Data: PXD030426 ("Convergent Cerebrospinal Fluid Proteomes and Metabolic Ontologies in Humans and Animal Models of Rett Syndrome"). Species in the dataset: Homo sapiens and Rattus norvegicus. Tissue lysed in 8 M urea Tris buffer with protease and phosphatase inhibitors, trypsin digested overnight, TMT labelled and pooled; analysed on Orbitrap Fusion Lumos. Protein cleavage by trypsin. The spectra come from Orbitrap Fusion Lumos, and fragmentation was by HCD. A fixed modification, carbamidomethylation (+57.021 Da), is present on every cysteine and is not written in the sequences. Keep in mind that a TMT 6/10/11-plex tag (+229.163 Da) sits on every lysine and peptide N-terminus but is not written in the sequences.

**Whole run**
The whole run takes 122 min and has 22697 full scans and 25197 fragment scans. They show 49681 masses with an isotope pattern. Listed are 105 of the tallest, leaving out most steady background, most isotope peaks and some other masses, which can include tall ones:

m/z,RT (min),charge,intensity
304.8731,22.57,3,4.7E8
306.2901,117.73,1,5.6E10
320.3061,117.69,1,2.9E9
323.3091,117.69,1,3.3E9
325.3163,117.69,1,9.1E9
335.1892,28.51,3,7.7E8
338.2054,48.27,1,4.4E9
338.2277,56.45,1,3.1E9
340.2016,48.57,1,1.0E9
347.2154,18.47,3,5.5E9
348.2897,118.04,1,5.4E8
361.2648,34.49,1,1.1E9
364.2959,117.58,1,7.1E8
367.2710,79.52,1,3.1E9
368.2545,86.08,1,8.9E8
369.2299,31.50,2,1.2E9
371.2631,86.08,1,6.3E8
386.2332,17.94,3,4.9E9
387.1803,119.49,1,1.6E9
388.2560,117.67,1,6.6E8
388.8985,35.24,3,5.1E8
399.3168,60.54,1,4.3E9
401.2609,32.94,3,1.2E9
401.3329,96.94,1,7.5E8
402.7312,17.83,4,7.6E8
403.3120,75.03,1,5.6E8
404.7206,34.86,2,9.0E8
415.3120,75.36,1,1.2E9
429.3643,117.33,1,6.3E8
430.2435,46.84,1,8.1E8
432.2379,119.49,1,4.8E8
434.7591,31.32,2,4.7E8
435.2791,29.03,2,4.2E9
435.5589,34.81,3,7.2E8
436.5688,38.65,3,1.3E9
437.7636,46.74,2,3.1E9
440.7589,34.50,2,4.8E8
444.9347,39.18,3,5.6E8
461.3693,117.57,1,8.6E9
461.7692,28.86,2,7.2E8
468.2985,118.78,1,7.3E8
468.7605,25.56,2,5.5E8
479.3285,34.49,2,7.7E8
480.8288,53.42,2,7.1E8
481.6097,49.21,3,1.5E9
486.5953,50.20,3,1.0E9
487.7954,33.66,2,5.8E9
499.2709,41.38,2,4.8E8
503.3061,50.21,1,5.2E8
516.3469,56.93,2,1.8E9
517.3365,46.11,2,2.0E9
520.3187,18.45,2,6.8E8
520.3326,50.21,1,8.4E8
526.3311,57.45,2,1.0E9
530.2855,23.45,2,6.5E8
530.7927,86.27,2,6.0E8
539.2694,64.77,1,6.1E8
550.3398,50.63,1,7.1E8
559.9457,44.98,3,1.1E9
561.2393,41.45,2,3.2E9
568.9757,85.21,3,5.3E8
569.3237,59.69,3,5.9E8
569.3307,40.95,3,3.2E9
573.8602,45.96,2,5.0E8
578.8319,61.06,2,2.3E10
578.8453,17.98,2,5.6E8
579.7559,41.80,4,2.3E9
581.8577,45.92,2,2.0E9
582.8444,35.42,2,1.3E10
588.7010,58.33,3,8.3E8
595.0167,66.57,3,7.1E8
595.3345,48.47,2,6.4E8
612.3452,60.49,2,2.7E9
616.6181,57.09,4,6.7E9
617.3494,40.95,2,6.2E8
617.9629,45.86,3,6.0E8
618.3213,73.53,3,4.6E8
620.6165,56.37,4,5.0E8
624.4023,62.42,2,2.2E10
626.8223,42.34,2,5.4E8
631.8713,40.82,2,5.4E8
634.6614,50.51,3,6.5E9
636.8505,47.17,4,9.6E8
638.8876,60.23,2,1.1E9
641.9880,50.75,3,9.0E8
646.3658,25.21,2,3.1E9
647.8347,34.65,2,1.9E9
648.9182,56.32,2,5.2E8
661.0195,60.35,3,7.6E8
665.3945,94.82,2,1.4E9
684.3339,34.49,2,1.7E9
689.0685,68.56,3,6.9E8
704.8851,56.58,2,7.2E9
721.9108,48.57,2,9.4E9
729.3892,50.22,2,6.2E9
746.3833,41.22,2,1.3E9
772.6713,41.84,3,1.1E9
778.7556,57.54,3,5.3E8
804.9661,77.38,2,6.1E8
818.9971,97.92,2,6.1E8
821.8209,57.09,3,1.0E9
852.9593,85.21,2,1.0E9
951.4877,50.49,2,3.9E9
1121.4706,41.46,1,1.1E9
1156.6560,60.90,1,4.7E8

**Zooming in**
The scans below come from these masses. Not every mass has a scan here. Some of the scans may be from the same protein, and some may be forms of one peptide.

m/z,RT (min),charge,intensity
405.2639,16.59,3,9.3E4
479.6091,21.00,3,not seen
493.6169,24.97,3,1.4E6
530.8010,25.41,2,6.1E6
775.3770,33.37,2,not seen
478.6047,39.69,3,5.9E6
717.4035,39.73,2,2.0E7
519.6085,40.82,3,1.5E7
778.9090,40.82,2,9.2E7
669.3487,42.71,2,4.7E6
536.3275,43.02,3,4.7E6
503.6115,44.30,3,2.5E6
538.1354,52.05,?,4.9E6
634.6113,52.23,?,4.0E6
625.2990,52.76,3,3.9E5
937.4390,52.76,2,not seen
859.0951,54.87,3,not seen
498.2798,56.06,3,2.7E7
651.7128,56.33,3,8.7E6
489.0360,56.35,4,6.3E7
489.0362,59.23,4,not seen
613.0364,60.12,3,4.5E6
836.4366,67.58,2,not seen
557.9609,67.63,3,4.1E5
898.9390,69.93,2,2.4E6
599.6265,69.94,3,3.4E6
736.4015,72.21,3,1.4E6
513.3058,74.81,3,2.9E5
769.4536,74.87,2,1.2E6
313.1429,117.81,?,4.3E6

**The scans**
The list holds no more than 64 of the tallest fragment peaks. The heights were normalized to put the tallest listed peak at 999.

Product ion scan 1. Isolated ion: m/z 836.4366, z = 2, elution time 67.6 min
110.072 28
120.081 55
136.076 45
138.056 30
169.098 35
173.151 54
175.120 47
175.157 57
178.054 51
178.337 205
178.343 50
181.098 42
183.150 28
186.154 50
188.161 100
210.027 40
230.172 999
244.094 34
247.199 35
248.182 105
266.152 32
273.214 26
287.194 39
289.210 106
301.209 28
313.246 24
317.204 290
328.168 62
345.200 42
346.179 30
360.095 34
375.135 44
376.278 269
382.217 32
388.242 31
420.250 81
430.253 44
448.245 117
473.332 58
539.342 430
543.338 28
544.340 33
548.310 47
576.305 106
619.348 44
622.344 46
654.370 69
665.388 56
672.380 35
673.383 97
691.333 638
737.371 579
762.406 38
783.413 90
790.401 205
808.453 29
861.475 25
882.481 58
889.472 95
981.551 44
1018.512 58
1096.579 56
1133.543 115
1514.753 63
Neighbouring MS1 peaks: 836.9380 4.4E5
Fragment matches:
Y immonium	136.076
intact tag	230.172
int QD	244.094
a1	289.210
b1	317.204
int MQD	375.135
y1	376.278
a2	420.250
b2	448.245
y2	539.342
a3	548.310
b3	576.305
y3	654.370
b4	691.333
a5	762.406
y4	783.413
b5	790.401
a6	861.475
y5	882.481
b6	889.472
y6	981.551
b7	1018.512
y7	1096.579
b8	1133.543
Interpretation: SMQDVVEDYK [99%]

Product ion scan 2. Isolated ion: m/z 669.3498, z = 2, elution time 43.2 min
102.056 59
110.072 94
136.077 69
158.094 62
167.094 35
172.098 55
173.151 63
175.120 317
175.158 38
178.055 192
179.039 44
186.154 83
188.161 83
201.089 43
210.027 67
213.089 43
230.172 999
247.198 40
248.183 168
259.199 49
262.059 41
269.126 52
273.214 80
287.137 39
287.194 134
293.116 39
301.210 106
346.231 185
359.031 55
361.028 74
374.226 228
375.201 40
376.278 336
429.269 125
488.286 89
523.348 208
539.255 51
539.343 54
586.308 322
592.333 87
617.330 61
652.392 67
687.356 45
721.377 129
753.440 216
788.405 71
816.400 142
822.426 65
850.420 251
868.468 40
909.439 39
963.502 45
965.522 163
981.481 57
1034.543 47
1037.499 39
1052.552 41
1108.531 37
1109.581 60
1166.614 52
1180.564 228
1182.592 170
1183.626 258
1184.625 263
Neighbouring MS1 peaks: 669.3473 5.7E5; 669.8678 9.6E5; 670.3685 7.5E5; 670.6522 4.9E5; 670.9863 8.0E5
Fragment matches:
E immonium	102.056
Y immonium	136.077
y1-17	158.094
y1	175.120
intact tag	230.172
a1	273.214
y2-17	287.137
b1	301.210
y3	375.201
b2	429.269
y4	488.286
b3	592.333
y5	617.330
b4	721.377
a5	822.426
b5	850.420
y7	909.439
b6	963.502
b7	1034.543
y8	1037.499
Interpretation: AQYEEIAQ(deam)R [99%]

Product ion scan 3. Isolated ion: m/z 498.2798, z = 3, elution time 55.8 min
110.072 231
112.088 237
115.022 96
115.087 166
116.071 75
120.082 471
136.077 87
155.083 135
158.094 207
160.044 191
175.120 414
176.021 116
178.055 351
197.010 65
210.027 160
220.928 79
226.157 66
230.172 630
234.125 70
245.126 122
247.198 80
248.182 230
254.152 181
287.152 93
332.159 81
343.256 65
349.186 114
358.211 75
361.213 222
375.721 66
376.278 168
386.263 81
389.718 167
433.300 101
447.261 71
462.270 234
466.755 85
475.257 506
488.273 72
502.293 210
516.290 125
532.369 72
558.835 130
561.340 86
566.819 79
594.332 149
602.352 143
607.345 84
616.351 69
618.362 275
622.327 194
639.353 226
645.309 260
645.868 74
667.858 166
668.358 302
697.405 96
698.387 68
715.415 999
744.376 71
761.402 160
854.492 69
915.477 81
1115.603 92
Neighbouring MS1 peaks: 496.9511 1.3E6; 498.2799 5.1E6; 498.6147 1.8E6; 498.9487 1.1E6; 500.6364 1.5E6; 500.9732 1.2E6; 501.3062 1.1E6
Fragment matches:
R-17 immonium	112.088
F immonium	120.082
int PG	155.083
y1-17	158.094
y1	175.120
intact tag	230.172
y2-17	245.126
int PGV	254.152
y3-17	332.159
y3	349.186
y7^2	358.211
b1	361.213
b4^2	389.718
a2	447.261
y4	462.270
b6^2	466.755
b2	475.257
b7^2	516.290
y5	561.340
y10^2	566.819
a3	594.332
b9-18^2	607.345
b9^2	616.351
y6	618.362
b3	622.327
y7-18	697.405
y7-17	698.387
y7	715.415
b4-17	761.402
y8-17	854.492
b6-17	915.477
y10-17	1115.603
Interpretation: MNFRPGVLSSR [99%]

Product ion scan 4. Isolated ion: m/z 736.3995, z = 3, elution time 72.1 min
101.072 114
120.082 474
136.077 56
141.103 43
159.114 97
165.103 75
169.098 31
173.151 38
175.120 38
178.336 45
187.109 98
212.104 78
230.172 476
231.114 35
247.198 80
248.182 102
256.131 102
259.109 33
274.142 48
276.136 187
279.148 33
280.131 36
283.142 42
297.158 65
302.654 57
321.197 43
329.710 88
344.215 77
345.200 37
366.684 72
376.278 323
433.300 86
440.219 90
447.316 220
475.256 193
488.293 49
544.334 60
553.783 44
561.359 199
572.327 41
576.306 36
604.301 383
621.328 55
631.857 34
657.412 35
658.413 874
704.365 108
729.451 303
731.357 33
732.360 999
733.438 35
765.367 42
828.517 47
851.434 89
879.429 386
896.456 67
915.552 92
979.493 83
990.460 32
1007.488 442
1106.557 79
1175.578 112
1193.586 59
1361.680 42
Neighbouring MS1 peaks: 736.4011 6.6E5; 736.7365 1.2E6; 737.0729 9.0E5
Fragment matches:
Q immonium	101.072
F immonium	120.082
int AP-28	141.103
int VS-28	159.114
int AP	169.098
int VS	187.109
int PN	212.104
intact tag	230.172
int SVS-18	256.131
int SVS	274.142
int QF	276.136
int APN	283.142
y4-17^2	321.197
y4^2	329.710
b1	344.215
y1	376.278
y2	447.316
b2	475.256
y3-17	544.334
y3	561.359
a3	576.306
b3	604.301
y4	658.413
a4	704.365
y5	729.451
b4	732.360
y6	828.517
a5	851.434
b5	879.429
y7	915.552
a6	979.493
b6-17	990.460
b6	1007.488
b7	1106.557
b8-18	1175.578
b8	1193.586
b10-18	1361.680
Interpretation: NMEQFQVSVSVAPNAK [99%]

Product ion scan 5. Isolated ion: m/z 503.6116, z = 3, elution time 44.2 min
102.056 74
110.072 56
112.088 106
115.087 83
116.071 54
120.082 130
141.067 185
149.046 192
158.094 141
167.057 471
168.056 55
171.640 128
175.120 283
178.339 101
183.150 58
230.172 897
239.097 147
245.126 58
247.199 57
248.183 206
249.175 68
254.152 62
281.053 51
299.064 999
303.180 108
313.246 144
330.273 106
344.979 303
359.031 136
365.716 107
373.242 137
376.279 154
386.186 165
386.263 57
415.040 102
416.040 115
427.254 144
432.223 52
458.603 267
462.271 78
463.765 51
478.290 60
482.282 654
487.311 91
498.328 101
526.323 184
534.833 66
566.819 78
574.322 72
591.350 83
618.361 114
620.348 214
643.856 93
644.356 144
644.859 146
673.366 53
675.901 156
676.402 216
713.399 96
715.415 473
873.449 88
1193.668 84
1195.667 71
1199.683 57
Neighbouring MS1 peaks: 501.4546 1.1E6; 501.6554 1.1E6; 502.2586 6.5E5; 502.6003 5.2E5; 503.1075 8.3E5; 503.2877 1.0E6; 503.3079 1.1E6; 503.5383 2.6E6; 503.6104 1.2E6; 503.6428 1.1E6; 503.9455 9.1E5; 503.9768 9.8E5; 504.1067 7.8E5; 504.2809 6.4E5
Against scan 3, the neutral mass is about 16.00 Da heavier. Shared peaks include scan 3's y1, y4, y6, y7 and y10^2.
Fragment matches:
R-17 immonium	112.088
F immonium	120.082
y1-17	158.094
y1	175.120
intact tag	230.172
y2-17	245.126
y8-18^2	427.254
y4	462.271
p-64^3	482.282
y10^2	566.819
b3-64	574.322
y6	618.361
y7	715.415
Interpretation: M(ox)NFRPGVLSSR [99%]

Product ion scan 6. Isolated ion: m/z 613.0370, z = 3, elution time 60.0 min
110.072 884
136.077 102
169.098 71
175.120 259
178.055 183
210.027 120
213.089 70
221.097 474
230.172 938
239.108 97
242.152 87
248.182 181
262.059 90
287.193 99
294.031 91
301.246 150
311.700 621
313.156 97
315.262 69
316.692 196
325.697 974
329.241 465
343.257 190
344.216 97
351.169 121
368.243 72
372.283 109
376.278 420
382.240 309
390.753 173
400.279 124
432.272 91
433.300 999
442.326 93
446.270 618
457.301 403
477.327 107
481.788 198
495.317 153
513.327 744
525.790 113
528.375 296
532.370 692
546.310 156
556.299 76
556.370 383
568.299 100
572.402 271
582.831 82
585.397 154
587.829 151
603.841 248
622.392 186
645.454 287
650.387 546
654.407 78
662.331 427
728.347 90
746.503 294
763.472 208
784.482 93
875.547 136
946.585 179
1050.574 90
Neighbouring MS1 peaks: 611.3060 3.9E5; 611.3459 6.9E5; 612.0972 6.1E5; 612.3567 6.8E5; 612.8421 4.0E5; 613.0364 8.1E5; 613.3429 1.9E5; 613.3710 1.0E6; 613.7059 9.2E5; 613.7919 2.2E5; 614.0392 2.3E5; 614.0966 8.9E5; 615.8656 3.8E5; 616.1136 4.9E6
Fragment matches:
H immonium	110.072
intact tag	230.172
int LQ	242.152
a1	301.246
b4-18^2	316.692
b4^2	325.697
b1	329.241
y1	376.278
b5^2	382.240
y2	433.300
b6^2	446.270
b7^2	481.788
b3-18	495.317
b3	513.327
y3	532.370
b8^2	546.310
b9-18^2	587.829
a4	622.392
y4	645.454
b4	650.387
y5	746.503
b5	763.472
y6	875.547
y7	946.585
Interpretation: VPSHLQAETLVGK [99%]

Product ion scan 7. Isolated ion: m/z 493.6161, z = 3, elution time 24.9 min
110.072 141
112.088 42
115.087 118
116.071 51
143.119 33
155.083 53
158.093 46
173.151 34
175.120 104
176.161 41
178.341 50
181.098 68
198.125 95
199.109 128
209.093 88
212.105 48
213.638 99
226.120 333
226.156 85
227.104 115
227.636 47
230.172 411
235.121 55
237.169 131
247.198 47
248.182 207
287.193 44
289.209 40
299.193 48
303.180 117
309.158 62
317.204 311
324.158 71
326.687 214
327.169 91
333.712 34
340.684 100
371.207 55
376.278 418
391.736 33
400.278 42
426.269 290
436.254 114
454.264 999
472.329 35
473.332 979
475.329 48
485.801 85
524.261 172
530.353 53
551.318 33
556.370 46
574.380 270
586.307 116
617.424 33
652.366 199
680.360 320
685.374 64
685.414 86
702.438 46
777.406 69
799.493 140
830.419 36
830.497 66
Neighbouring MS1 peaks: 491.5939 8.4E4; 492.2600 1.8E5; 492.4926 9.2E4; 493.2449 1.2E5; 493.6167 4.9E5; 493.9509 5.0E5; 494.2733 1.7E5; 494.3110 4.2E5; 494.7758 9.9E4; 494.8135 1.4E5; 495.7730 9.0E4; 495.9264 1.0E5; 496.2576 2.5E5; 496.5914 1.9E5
Fragment matches:
H immonium	110.072
int TP-18	181.098
int PQ-28	198.125
int TP	199.109
int PE-18	209.093
int PQ	226.120
int PE	227.104
b2^2	227.636
intact tag	230.172
int HP	235.121
y2^2	237.169
a1	289.209
int PQT-18	309.158
b1	317.204
int PEP	324.158
int PQT	327.169
b4^2	340.684
y1	376.278
y5-17^2	391.736
a2	426.269
b2-18	436.254
b2	454.264
y2	473.332
b3	551.318
y3-18	556.370
y3	574.380
a4	652.366
b4	680.360
y4-17	685.414
y4	702.438
y5	799.493
Interpretation: SHPEPQTPK [99%]

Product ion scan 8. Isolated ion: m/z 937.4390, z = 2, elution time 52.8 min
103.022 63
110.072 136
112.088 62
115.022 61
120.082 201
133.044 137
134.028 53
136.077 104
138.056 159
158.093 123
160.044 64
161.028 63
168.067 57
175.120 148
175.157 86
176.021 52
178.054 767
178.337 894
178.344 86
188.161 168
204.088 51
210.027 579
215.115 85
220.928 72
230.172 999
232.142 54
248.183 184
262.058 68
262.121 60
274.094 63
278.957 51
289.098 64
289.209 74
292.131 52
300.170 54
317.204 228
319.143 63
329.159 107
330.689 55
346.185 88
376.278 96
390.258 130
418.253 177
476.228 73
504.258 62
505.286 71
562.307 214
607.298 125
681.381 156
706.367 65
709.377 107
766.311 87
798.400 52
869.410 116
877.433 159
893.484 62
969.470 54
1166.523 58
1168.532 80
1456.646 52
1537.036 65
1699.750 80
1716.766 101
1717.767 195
Fragment matches:
R-17 immonium	112.088
F immonium	120.082
C(cam) immonium	133.044
y1-17	158.093
y1	175.120
y2-17	215.115
intact tag	230.172
y2	232.142
int GGF	262.121
a1	289.209
int SGF	292.131
b1	317.204
int GGFG	319.143
y4-17	329.159
y4	346.185
a2	390.258
b2	418.253
y5-17	476.228
b3	505.286
b4	562.307
y7	607.298
a5	681.381
y8	706.367
b5	709.377
b6	869.410
y11	877.433
b10	1168.532
y16	1456.646
Interpretation: STSGFCQGGGVGGFGGGR [90%]

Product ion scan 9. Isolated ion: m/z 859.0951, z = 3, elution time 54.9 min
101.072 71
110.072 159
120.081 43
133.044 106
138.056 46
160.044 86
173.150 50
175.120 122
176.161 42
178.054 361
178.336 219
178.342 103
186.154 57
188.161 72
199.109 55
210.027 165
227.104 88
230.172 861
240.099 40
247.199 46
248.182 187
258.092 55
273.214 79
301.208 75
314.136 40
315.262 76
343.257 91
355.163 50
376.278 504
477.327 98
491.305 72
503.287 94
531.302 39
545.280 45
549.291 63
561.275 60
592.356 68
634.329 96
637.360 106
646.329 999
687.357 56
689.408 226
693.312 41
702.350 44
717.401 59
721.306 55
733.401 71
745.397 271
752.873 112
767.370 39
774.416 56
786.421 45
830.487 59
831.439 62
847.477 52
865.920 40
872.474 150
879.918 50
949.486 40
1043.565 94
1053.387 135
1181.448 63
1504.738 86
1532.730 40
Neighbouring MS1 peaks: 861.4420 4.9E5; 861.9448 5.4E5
Fragment matches:
Q immonium	101.072
C(cam) immonium	133.044
intact tag	230.172
int PTD	314.136
a1	315.262
b1	343.257
int QEP	355.163
y1	376.278
y2	491.305
b2	503.287
y3	592.356
b3	634.329
y4	689.408
b9^2	702.350
b4	733.401
b5-17	872.474
b12^2	879.918
y7	1043.565
a10	1504.738
b10	1532.730
Interpretation: LCMVRPCEQEPEQPTDK [99%]

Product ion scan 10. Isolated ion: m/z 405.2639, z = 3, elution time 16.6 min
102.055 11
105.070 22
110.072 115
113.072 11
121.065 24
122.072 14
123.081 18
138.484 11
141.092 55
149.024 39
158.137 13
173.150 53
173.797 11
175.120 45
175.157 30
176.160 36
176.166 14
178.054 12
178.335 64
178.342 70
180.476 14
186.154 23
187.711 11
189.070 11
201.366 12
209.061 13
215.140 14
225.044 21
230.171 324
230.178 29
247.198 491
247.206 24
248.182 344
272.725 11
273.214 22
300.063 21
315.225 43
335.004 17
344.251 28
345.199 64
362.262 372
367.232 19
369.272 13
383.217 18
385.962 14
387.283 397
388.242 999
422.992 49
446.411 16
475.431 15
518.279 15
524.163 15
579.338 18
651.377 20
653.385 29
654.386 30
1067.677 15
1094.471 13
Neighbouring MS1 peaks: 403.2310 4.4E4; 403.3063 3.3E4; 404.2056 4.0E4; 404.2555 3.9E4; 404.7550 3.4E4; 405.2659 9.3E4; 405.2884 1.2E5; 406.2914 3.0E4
Fragment matches: none
Interpretation: not identified

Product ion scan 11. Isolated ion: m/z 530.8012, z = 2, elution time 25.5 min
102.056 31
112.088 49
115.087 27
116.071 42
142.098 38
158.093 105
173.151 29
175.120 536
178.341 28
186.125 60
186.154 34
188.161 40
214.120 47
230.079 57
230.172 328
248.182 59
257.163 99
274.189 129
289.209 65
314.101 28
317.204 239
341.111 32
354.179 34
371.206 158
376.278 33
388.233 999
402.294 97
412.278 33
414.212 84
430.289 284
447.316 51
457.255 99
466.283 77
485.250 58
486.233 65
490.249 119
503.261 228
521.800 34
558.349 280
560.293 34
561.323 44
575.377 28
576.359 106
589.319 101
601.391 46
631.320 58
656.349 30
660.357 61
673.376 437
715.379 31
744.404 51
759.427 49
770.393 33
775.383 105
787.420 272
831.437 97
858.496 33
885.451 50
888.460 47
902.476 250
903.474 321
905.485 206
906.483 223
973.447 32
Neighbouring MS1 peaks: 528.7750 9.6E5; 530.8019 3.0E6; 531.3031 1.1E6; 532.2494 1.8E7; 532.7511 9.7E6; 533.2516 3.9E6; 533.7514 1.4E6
Fragment matches:
R-17 immonium	112.088
y1-17	158.093
y1	175.120
int NV-28	186.125
int NV	214.120
int N(deam)N	230.079
intact tag	230.172
y2-17	257.163
y2	274.189
a1	289.209
b1	317.204
y3-17	371.206
y3	388.233
a2	402.294
b2-18	412.278
b2	430.289
y4-18	485.250
y4-17	486.233
y4	503.261
p-18^2	521.800
b3	558.349
y5	631.320
b4-17	656.349
b4	673.376
y6	744.404
a5	759.427
b5-17	770.393
b5	787.420
Interpretation: SIQN(deam)NVR [98%]

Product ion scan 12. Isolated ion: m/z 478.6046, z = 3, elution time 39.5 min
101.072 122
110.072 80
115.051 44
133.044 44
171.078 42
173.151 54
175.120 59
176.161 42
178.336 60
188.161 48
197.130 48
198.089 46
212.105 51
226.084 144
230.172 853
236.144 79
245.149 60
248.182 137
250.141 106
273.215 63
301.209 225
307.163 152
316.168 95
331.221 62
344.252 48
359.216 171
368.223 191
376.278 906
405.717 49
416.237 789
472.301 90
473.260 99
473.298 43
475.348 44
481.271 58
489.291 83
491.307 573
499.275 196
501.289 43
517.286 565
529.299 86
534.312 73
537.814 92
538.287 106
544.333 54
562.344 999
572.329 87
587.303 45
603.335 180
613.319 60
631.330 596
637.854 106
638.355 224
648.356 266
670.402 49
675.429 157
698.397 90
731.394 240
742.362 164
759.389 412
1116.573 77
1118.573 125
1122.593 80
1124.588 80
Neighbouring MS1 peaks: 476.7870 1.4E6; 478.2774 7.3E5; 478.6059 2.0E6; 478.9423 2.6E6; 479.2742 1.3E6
Fragment matches:
Q immonium	101.072
intact tag	230.172
a1	273.215
b1	301.209
y1	376.278
b2	416.237
y2-18	473.298
a3	489.291
y2	491.307
b3-18	499.275
b3	517.286
y3-18	544.333
y3	562.344
a4	603.335
b4-18	613.319
b4	631.330
y4	675.429
a5	731.394
b5-17	742.362
b5	759.389
y8-17	1116.573
Interpretation: ADTNQLADK [99%]

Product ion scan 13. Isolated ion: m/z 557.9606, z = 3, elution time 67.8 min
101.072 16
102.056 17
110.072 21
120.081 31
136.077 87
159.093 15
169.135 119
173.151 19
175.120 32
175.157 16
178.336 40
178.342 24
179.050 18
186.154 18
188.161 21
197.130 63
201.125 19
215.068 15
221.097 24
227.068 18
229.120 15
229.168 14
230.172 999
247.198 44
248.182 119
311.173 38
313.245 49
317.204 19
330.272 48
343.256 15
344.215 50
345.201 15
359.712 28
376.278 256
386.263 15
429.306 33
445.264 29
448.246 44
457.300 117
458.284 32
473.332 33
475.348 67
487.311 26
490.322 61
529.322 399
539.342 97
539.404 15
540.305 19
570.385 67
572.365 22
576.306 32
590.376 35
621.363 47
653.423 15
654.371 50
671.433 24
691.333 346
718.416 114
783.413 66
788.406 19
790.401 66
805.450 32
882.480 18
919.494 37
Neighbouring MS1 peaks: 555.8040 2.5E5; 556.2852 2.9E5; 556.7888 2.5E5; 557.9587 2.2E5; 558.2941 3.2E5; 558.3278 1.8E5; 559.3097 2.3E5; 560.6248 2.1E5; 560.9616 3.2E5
Same neutral mass as scan 1, in a different charge state and at about the same time. Recurring here: scan 1's b3, b4, b5, y1, y2, y3, y4 and y5.
Fragment matches:
Q immonium	101.072
E immonium	102.056
Y immonium	136.077
intact tag	230.172
b1	317.204
y1	376.278
b2	448.246
y2	539.342
b3	576.306
y3	654.371
b4	691.333
y4	783.413
b5	790.401
y5	882.480
Interpretation: SMQDVVEDYK [99%]

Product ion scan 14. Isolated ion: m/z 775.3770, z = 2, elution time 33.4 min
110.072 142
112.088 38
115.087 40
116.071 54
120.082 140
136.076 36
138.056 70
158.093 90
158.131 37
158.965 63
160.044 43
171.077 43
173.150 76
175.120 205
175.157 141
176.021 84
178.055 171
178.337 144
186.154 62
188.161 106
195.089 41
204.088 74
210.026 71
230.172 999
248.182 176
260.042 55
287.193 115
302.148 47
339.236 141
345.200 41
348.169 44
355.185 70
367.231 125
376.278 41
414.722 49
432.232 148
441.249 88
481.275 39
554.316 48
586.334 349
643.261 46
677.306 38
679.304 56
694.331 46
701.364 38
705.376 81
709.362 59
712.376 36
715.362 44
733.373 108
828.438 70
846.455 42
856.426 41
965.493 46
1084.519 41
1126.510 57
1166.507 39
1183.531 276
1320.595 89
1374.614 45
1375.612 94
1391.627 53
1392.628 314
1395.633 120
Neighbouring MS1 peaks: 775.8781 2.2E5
Fragment matches:
H immonium	110.072
R-17 immonium	112.088
F immonium	120.082
y1-17	158.093
y1	175.120
intact tag	230.172
y3-17	302.148
a1	339.236
b1	367.231
b3	481.275
y8-17	677.306
y8	694.331
b7	709.362
a8	828.438
b8	856.426
b12	1084.519
y14	1126.510
y15-17	1166.507
y15	1183.531
Interpretation: HGGGGGGFGGGGFGSR [90%]

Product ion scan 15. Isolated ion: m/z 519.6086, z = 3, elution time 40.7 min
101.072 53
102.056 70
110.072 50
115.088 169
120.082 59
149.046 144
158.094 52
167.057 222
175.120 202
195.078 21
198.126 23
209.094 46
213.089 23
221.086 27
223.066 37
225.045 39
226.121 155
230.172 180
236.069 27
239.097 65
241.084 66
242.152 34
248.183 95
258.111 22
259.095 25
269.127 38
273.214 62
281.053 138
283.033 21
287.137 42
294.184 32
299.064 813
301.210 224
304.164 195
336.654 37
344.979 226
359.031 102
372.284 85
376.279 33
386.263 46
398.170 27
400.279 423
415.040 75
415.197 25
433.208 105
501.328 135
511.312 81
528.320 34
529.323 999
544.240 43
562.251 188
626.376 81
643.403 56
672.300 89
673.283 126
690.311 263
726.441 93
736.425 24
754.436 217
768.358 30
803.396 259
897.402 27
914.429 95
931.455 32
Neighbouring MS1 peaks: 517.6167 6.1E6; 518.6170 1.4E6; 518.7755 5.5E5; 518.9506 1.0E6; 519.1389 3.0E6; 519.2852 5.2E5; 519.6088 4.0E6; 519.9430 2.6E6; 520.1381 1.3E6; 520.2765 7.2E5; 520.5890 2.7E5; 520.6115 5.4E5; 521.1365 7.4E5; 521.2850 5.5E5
Fragment matches:
Q immonium	101.072
E immonium	102.056
y1-17	158.094
y1	175.120
int PQ-28	198.126
int PQ	226.121
intact tag	230.172
int EE-18	241.084
int QL	242.152
int QE	258.111
int EE	259.095
a1	273.214
y2-17	287.137
b1	301.210
y2	304.164
y5-18^2	336.654
a2	372.284
b2	400.279
y3-18	415.197
y3	433.208
a3	501.328
b3-18	511.312
b3	529.323
y4-18	544.240
y4	562.251
b4	626.376
y5-18	672.300
y5-17	673.283
y5	690.311
a5	726.441
b5-18	736.425
b5	754.436
y6	803.396
y7-17	914.429
y7	931.455
Interpretation: AVEPQLQEEER [99%]

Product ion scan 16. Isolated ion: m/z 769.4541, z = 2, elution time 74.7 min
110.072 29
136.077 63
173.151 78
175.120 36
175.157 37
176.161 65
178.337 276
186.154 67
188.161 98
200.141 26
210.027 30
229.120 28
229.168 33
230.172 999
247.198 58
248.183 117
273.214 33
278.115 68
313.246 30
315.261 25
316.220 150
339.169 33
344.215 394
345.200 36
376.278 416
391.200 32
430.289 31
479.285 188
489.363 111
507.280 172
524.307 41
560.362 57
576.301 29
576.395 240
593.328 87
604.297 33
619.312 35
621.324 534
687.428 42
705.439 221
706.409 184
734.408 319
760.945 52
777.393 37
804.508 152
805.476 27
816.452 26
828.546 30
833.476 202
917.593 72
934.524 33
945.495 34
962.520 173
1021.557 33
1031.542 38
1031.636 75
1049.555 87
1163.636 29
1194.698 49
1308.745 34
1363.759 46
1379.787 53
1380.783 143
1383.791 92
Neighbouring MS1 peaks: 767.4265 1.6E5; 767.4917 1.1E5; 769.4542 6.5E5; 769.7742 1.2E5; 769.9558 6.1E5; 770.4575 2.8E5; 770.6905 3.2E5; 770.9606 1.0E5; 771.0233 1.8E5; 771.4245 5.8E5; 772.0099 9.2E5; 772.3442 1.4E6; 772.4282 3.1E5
Fragment matches:
Y immonium	136.077
int VE	229.120
intact tag	230.172
int YN	278.115
a1	316.220
b1	344.215
y1	376.278
int YNL	391.200
a2	479.285
y2	489.363
b2	507.280
y3	576.395
a3	593.328
b3-17	604.297
b3	621.324
y4-18	687.428
y4	705.439
a4	706.409
b4	734.408
p-17^2	760.945
y5	804.508
b5-17	816.452
b5	833.476
y6	917.593
a6	934.524
b6-17	945.495
b6	962.520
a7	1021.557
b7-18	1031.542
y7	1031.636
b7	1049.555
y8	1194.698
Interpretation: NYNLVESLK [99%]

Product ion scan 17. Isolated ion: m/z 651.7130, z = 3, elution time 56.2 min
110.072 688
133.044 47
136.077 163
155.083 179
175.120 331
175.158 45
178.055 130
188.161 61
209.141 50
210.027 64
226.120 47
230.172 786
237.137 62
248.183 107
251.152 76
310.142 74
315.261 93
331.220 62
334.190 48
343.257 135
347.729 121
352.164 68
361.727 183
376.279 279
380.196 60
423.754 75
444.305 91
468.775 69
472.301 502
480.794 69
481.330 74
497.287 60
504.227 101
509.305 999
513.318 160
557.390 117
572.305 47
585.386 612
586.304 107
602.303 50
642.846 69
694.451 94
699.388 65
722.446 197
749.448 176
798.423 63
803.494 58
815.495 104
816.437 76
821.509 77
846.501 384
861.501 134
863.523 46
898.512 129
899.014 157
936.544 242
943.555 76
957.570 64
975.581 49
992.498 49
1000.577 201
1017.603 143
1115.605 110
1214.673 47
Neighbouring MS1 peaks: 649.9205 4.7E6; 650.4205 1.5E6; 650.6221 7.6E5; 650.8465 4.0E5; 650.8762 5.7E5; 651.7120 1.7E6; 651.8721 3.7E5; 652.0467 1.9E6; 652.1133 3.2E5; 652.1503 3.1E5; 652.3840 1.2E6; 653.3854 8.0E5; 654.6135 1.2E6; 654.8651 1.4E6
Fragment matches:
H immonium	110.072
int GP	155.083
y1	175.120
int HV-28	209.141
int PQ	226.120
intact tag	230.172
int HV	237.137
int LH	251.152
a1	315.261
b1	343.257
int HVD	352.164
b4^2	361.727
int ELH	380.196
y7-17^2	423.754
a2	444.305
b6^2	468.775
b2	472.301
y8^2	480.794
b7^2	497.287
y9^2	509.305
y4	513.318
a3	557.390
b3	585.386
a4	694.451
b4	722.446
y6-17	749.448
b5	821.509
y7-17	846.501
y7	863.523
b6	936.544
y8-17	943.555
y9-17	1000.577
y9	1017.603
y10-17	1115.605
y11-17	1214.673
Interpretation: LELHVDGPPPRPQLR [99%]

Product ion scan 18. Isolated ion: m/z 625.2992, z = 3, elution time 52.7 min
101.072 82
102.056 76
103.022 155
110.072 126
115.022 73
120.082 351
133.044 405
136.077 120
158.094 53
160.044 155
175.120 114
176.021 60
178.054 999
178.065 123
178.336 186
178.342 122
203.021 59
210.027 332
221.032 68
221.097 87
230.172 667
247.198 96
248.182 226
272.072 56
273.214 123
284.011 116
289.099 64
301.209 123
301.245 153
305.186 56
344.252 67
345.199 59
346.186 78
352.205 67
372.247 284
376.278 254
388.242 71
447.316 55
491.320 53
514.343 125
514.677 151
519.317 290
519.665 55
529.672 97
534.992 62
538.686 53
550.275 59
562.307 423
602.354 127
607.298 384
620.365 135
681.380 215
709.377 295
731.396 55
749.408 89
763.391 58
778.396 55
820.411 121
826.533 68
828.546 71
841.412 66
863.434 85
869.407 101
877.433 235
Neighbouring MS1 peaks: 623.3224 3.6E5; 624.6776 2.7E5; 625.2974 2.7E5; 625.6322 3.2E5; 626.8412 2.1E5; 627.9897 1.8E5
Same neutral mass as scan 8, at another charge and at about the same time. Shared peaks include scan 8's b4, b5, b6, y1, y4, y7 and y11.
Fragment matches:
Q immonium	101.072
F immonium	120.082
C(cam) immonium	133.044
y1-17	158.094
y1	175.120
intact tag	230.172
y4	346.186
y6	550.275
b4	562.307
y7	607.298
a5	681.380
b5	709.377
y9	763.391
y10	820.411
a6	841.412
b6	869.407
y11	877.433
Interpretation: STSGFCQGGGVGGFGGGR [99%]

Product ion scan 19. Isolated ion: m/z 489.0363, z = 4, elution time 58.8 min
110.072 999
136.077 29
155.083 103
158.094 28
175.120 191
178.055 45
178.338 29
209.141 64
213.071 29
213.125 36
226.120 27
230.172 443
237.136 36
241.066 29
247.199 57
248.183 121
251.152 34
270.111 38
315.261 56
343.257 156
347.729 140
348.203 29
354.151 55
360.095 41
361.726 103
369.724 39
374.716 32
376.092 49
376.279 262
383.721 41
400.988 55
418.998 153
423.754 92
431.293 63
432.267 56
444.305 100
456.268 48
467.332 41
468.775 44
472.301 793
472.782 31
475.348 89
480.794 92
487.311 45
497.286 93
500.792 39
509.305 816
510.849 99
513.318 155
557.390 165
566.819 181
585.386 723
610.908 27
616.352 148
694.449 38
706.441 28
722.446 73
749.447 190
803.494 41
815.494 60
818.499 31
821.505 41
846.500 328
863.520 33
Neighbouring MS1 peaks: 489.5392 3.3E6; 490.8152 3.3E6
Same neutral mass as scan 17, at another charge, but 3 min later. The peaks in common include that scan's b4^2, b6^2, b7^2, y1, y4, y7, y8^2 and y9^2.
Fragment matches:
H immonium	110.072
int GP	155.083
y1-17	158.094
y1	175.120
int HV-28	209.141
int PQ	226.120
intact tag	230.172
int HV	237.136
int LH	251.152
int DGP	270.111
a1	315.261
b1	343.257
b4^2	361.726
y7-17^2	423.754
y7^2	432.267
a2	444.305
b6^2	468.775
b2	472.301
y8^2	480.794
b7^2	497.286
y9-17^2	500.792
y9^2	509.305
y4	513.318
a3	557.390
y10^2	566.819
b3	585.386
y11^2	616.352
a4	694.449
b4	722.446
y6-17	749.447
y7-17	846.500
y7	863.520
Interpretation: LELHVDGPPPRPQLR [99%]

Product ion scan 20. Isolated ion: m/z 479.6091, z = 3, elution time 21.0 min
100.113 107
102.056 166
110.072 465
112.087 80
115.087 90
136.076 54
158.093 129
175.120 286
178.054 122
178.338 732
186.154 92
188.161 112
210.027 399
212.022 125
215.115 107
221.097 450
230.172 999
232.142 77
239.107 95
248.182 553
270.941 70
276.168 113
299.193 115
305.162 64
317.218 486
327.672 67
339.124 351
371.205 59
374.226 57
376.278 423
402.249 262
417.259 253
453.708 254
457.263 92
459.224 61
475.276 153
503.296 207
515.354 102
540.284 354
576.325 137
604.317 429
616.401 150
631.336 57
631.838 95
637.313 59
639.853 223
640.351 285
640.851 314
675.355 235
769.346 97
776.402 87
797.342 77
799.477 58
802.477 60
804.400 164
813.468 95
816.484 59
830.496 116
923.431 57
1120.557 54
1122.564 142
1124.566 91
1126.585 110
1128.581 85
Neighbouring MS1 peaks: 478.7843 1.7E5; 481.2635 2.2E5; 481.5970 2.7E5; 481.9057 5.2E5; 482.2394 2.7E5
Fragment matches:
E immonium	102.056
R-17 immonium	112.087
intact tag	230.172
y3^2	317.218
b2	374.226
y1	376.278
y5^2	417.259
b3-18	457.263
b3	475.276
y2-17	515.354
a4	576.325
b4	604.317
y3-17	616.401
b5	675.355
a6	776.402
b6	804.400
y5-17	816.484
Interpretation: GSTEAETRK [85%]

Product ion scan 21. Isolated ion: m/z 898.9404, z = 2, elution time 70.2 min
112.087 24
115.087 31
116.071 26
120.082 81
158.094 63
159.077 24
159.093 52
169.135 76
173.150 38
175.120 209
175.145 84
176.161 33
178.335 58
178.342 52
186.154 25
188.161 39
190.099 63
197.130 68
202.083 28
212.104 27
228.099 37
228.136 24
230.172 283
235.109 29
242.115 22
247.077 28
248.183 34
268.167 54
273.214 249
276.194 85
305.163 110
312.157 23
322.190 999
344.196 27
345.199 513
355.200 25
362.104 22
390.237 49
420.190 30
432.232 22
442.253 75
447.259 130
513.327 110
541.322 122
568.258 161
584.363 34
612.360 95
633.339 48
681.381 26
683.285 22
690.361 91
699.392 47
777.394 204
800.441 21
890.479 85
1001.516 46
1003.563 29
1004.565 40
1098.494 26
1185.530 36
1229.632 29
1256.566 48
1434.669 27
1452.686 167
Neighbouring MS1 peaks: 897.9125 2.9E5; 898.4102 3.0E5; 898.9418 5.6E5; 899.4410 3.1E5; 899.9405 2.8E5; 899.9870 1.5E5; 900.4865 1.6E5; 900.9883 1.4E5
Fragment matches:
R-17 immonium	112.087
F immonium	120.082
y1-17	158.094
int AS	159.077
int PV-28	169.135
y1	175.120
int PV	197.130
int SN	202.083
int NL	228.136
intact tag	230.172
int DM	247.077
int PVA	268.167
y2-17	305.163
y2	322.190
b1	345.199
int PVAS	355.200
int DMD	362.104
y3-17	420.190
b2	442.253
a3	513.327
b3	541.322
y4	568.258
a4	584.363
b4	612.360
b5-18	681.381
y5	683.285
b5	699.392
b6	800.441
b8	1001.516
y9	1098.494
y10	1185.530
b10	1229.632
y11	1256.566
y13-18	1434.669
y13	1452.686
Interpretation: DPVASTSNLDMDFR [99%]

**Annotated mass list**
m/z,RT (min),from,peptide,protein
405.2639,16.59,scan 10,unassigned,-
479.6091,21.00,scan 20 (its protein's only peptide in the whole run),GSTEAETRK,ENPP2 (rests on one peptide)
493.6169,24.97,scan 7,SHPEPQTPK,TGOLN2
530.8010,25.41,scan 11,SIQN(deam)NVR,ITIH4
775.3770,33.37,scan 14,HGGGGGGFGGGGFGSR,KRT2 (or a close relative)
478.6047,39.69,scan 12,ADTNQLADK,TGOLN2
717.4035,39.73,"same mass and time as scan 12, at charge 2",ADTNQLADK,TGOLN2
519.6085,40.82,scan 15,AVEPQLQEEER,PLTP
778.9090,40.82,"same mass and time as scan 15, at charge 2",AVEPQLQEEER,PLTP
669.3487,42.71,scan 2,AQYEEIAQ(deam)R,KRT2 (or a close relative)
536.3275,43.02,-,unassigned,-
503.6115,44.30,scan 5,M(ox)NFRPGVLSSR,ITIH4
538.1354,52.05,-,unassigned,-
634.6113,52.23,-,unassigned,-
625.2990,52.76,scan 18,STSGFCQGGGVGGFGGGR,KRT77 (or a close relative)
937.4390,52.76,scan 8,STSGFCQGGGVGGFGGGR,KRT77 (or a close relative)
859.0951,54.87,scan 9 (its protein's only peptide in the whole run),LCMVRPCEQEPEQPTDK,CCN3 (rests on one peptide)
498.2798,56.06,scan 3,MNFRPGVLSSR,ITIH4
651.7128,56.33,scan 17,LELHVDGPPPRPQLR,A1BG
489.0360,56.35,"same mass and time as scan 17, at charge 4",LELHVDGPPPRPQLR,A1BG
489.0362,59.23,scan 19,LELHVDGPPPRPQLR,A1BG
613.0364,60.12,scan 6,VPSHLQAETLVGK,DSC1
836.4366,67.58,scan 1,SMQDVVEDYK,KRT77 (or a close relative)
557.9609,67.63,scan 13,SMQDVVEDYK,KRT77 (or a close relative)
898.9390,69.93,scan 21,DPVASTSNLDMDFR,PLTP
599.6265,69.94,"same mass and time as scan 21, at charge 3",DPVASTSNLDMDFR,PLTP
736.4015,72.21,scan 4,NMEQFQVSVSVAPNAK,ITIH4
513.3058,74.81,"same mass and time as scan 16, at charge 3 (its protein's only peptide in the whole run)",NYNLVESLK,SERPIND1 (rests on one peptide)
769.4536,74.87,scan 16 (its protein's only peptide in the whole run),NYNLVESLK,SERPIND1 (rests on one peptide)
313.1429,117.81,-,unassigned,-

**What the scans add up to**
- Scans 1, 8, 13 and 18: 2 peptides of Keratin, type II cytoskeletal 1b (KRT77, Q7Z794, Homo sapiens). These scans cover residues 78-95 and 242-251 of its 578 residues.
- Scans 2 and 14: 2 peptides of Keratin, type II cytoskeletal 2 epidermal (KRT2, P35908, Homo sapiens). These scans cover residues 46-61 and 354-362 of its 639 residues. 1 of the peptides could also come from a close relative.
- Scans 3, 4, 5 and 11: 3 peptides of Inter-alpha-trypsin inhibitor heavy chain H4 (ITIH4, Q14624, Homo sapiens). These scans cover residues 124-139, 397-403 and 658-668 of its 930 residues.
- Scans 7 and 12: 2 peptides of Trans-Golgi network integral membrane protein 2 (TGOLN2, O43493, Homo sapiens). These scans cover residues 56-64 and 278-286 of its 437 residues.
- Scans 15 and 21: 2 peptides of Phospholipid transfer protein (PLTP, P55058, Homo sapiens). These scans cover residues 222-235 and 252-262 of its 493 residues.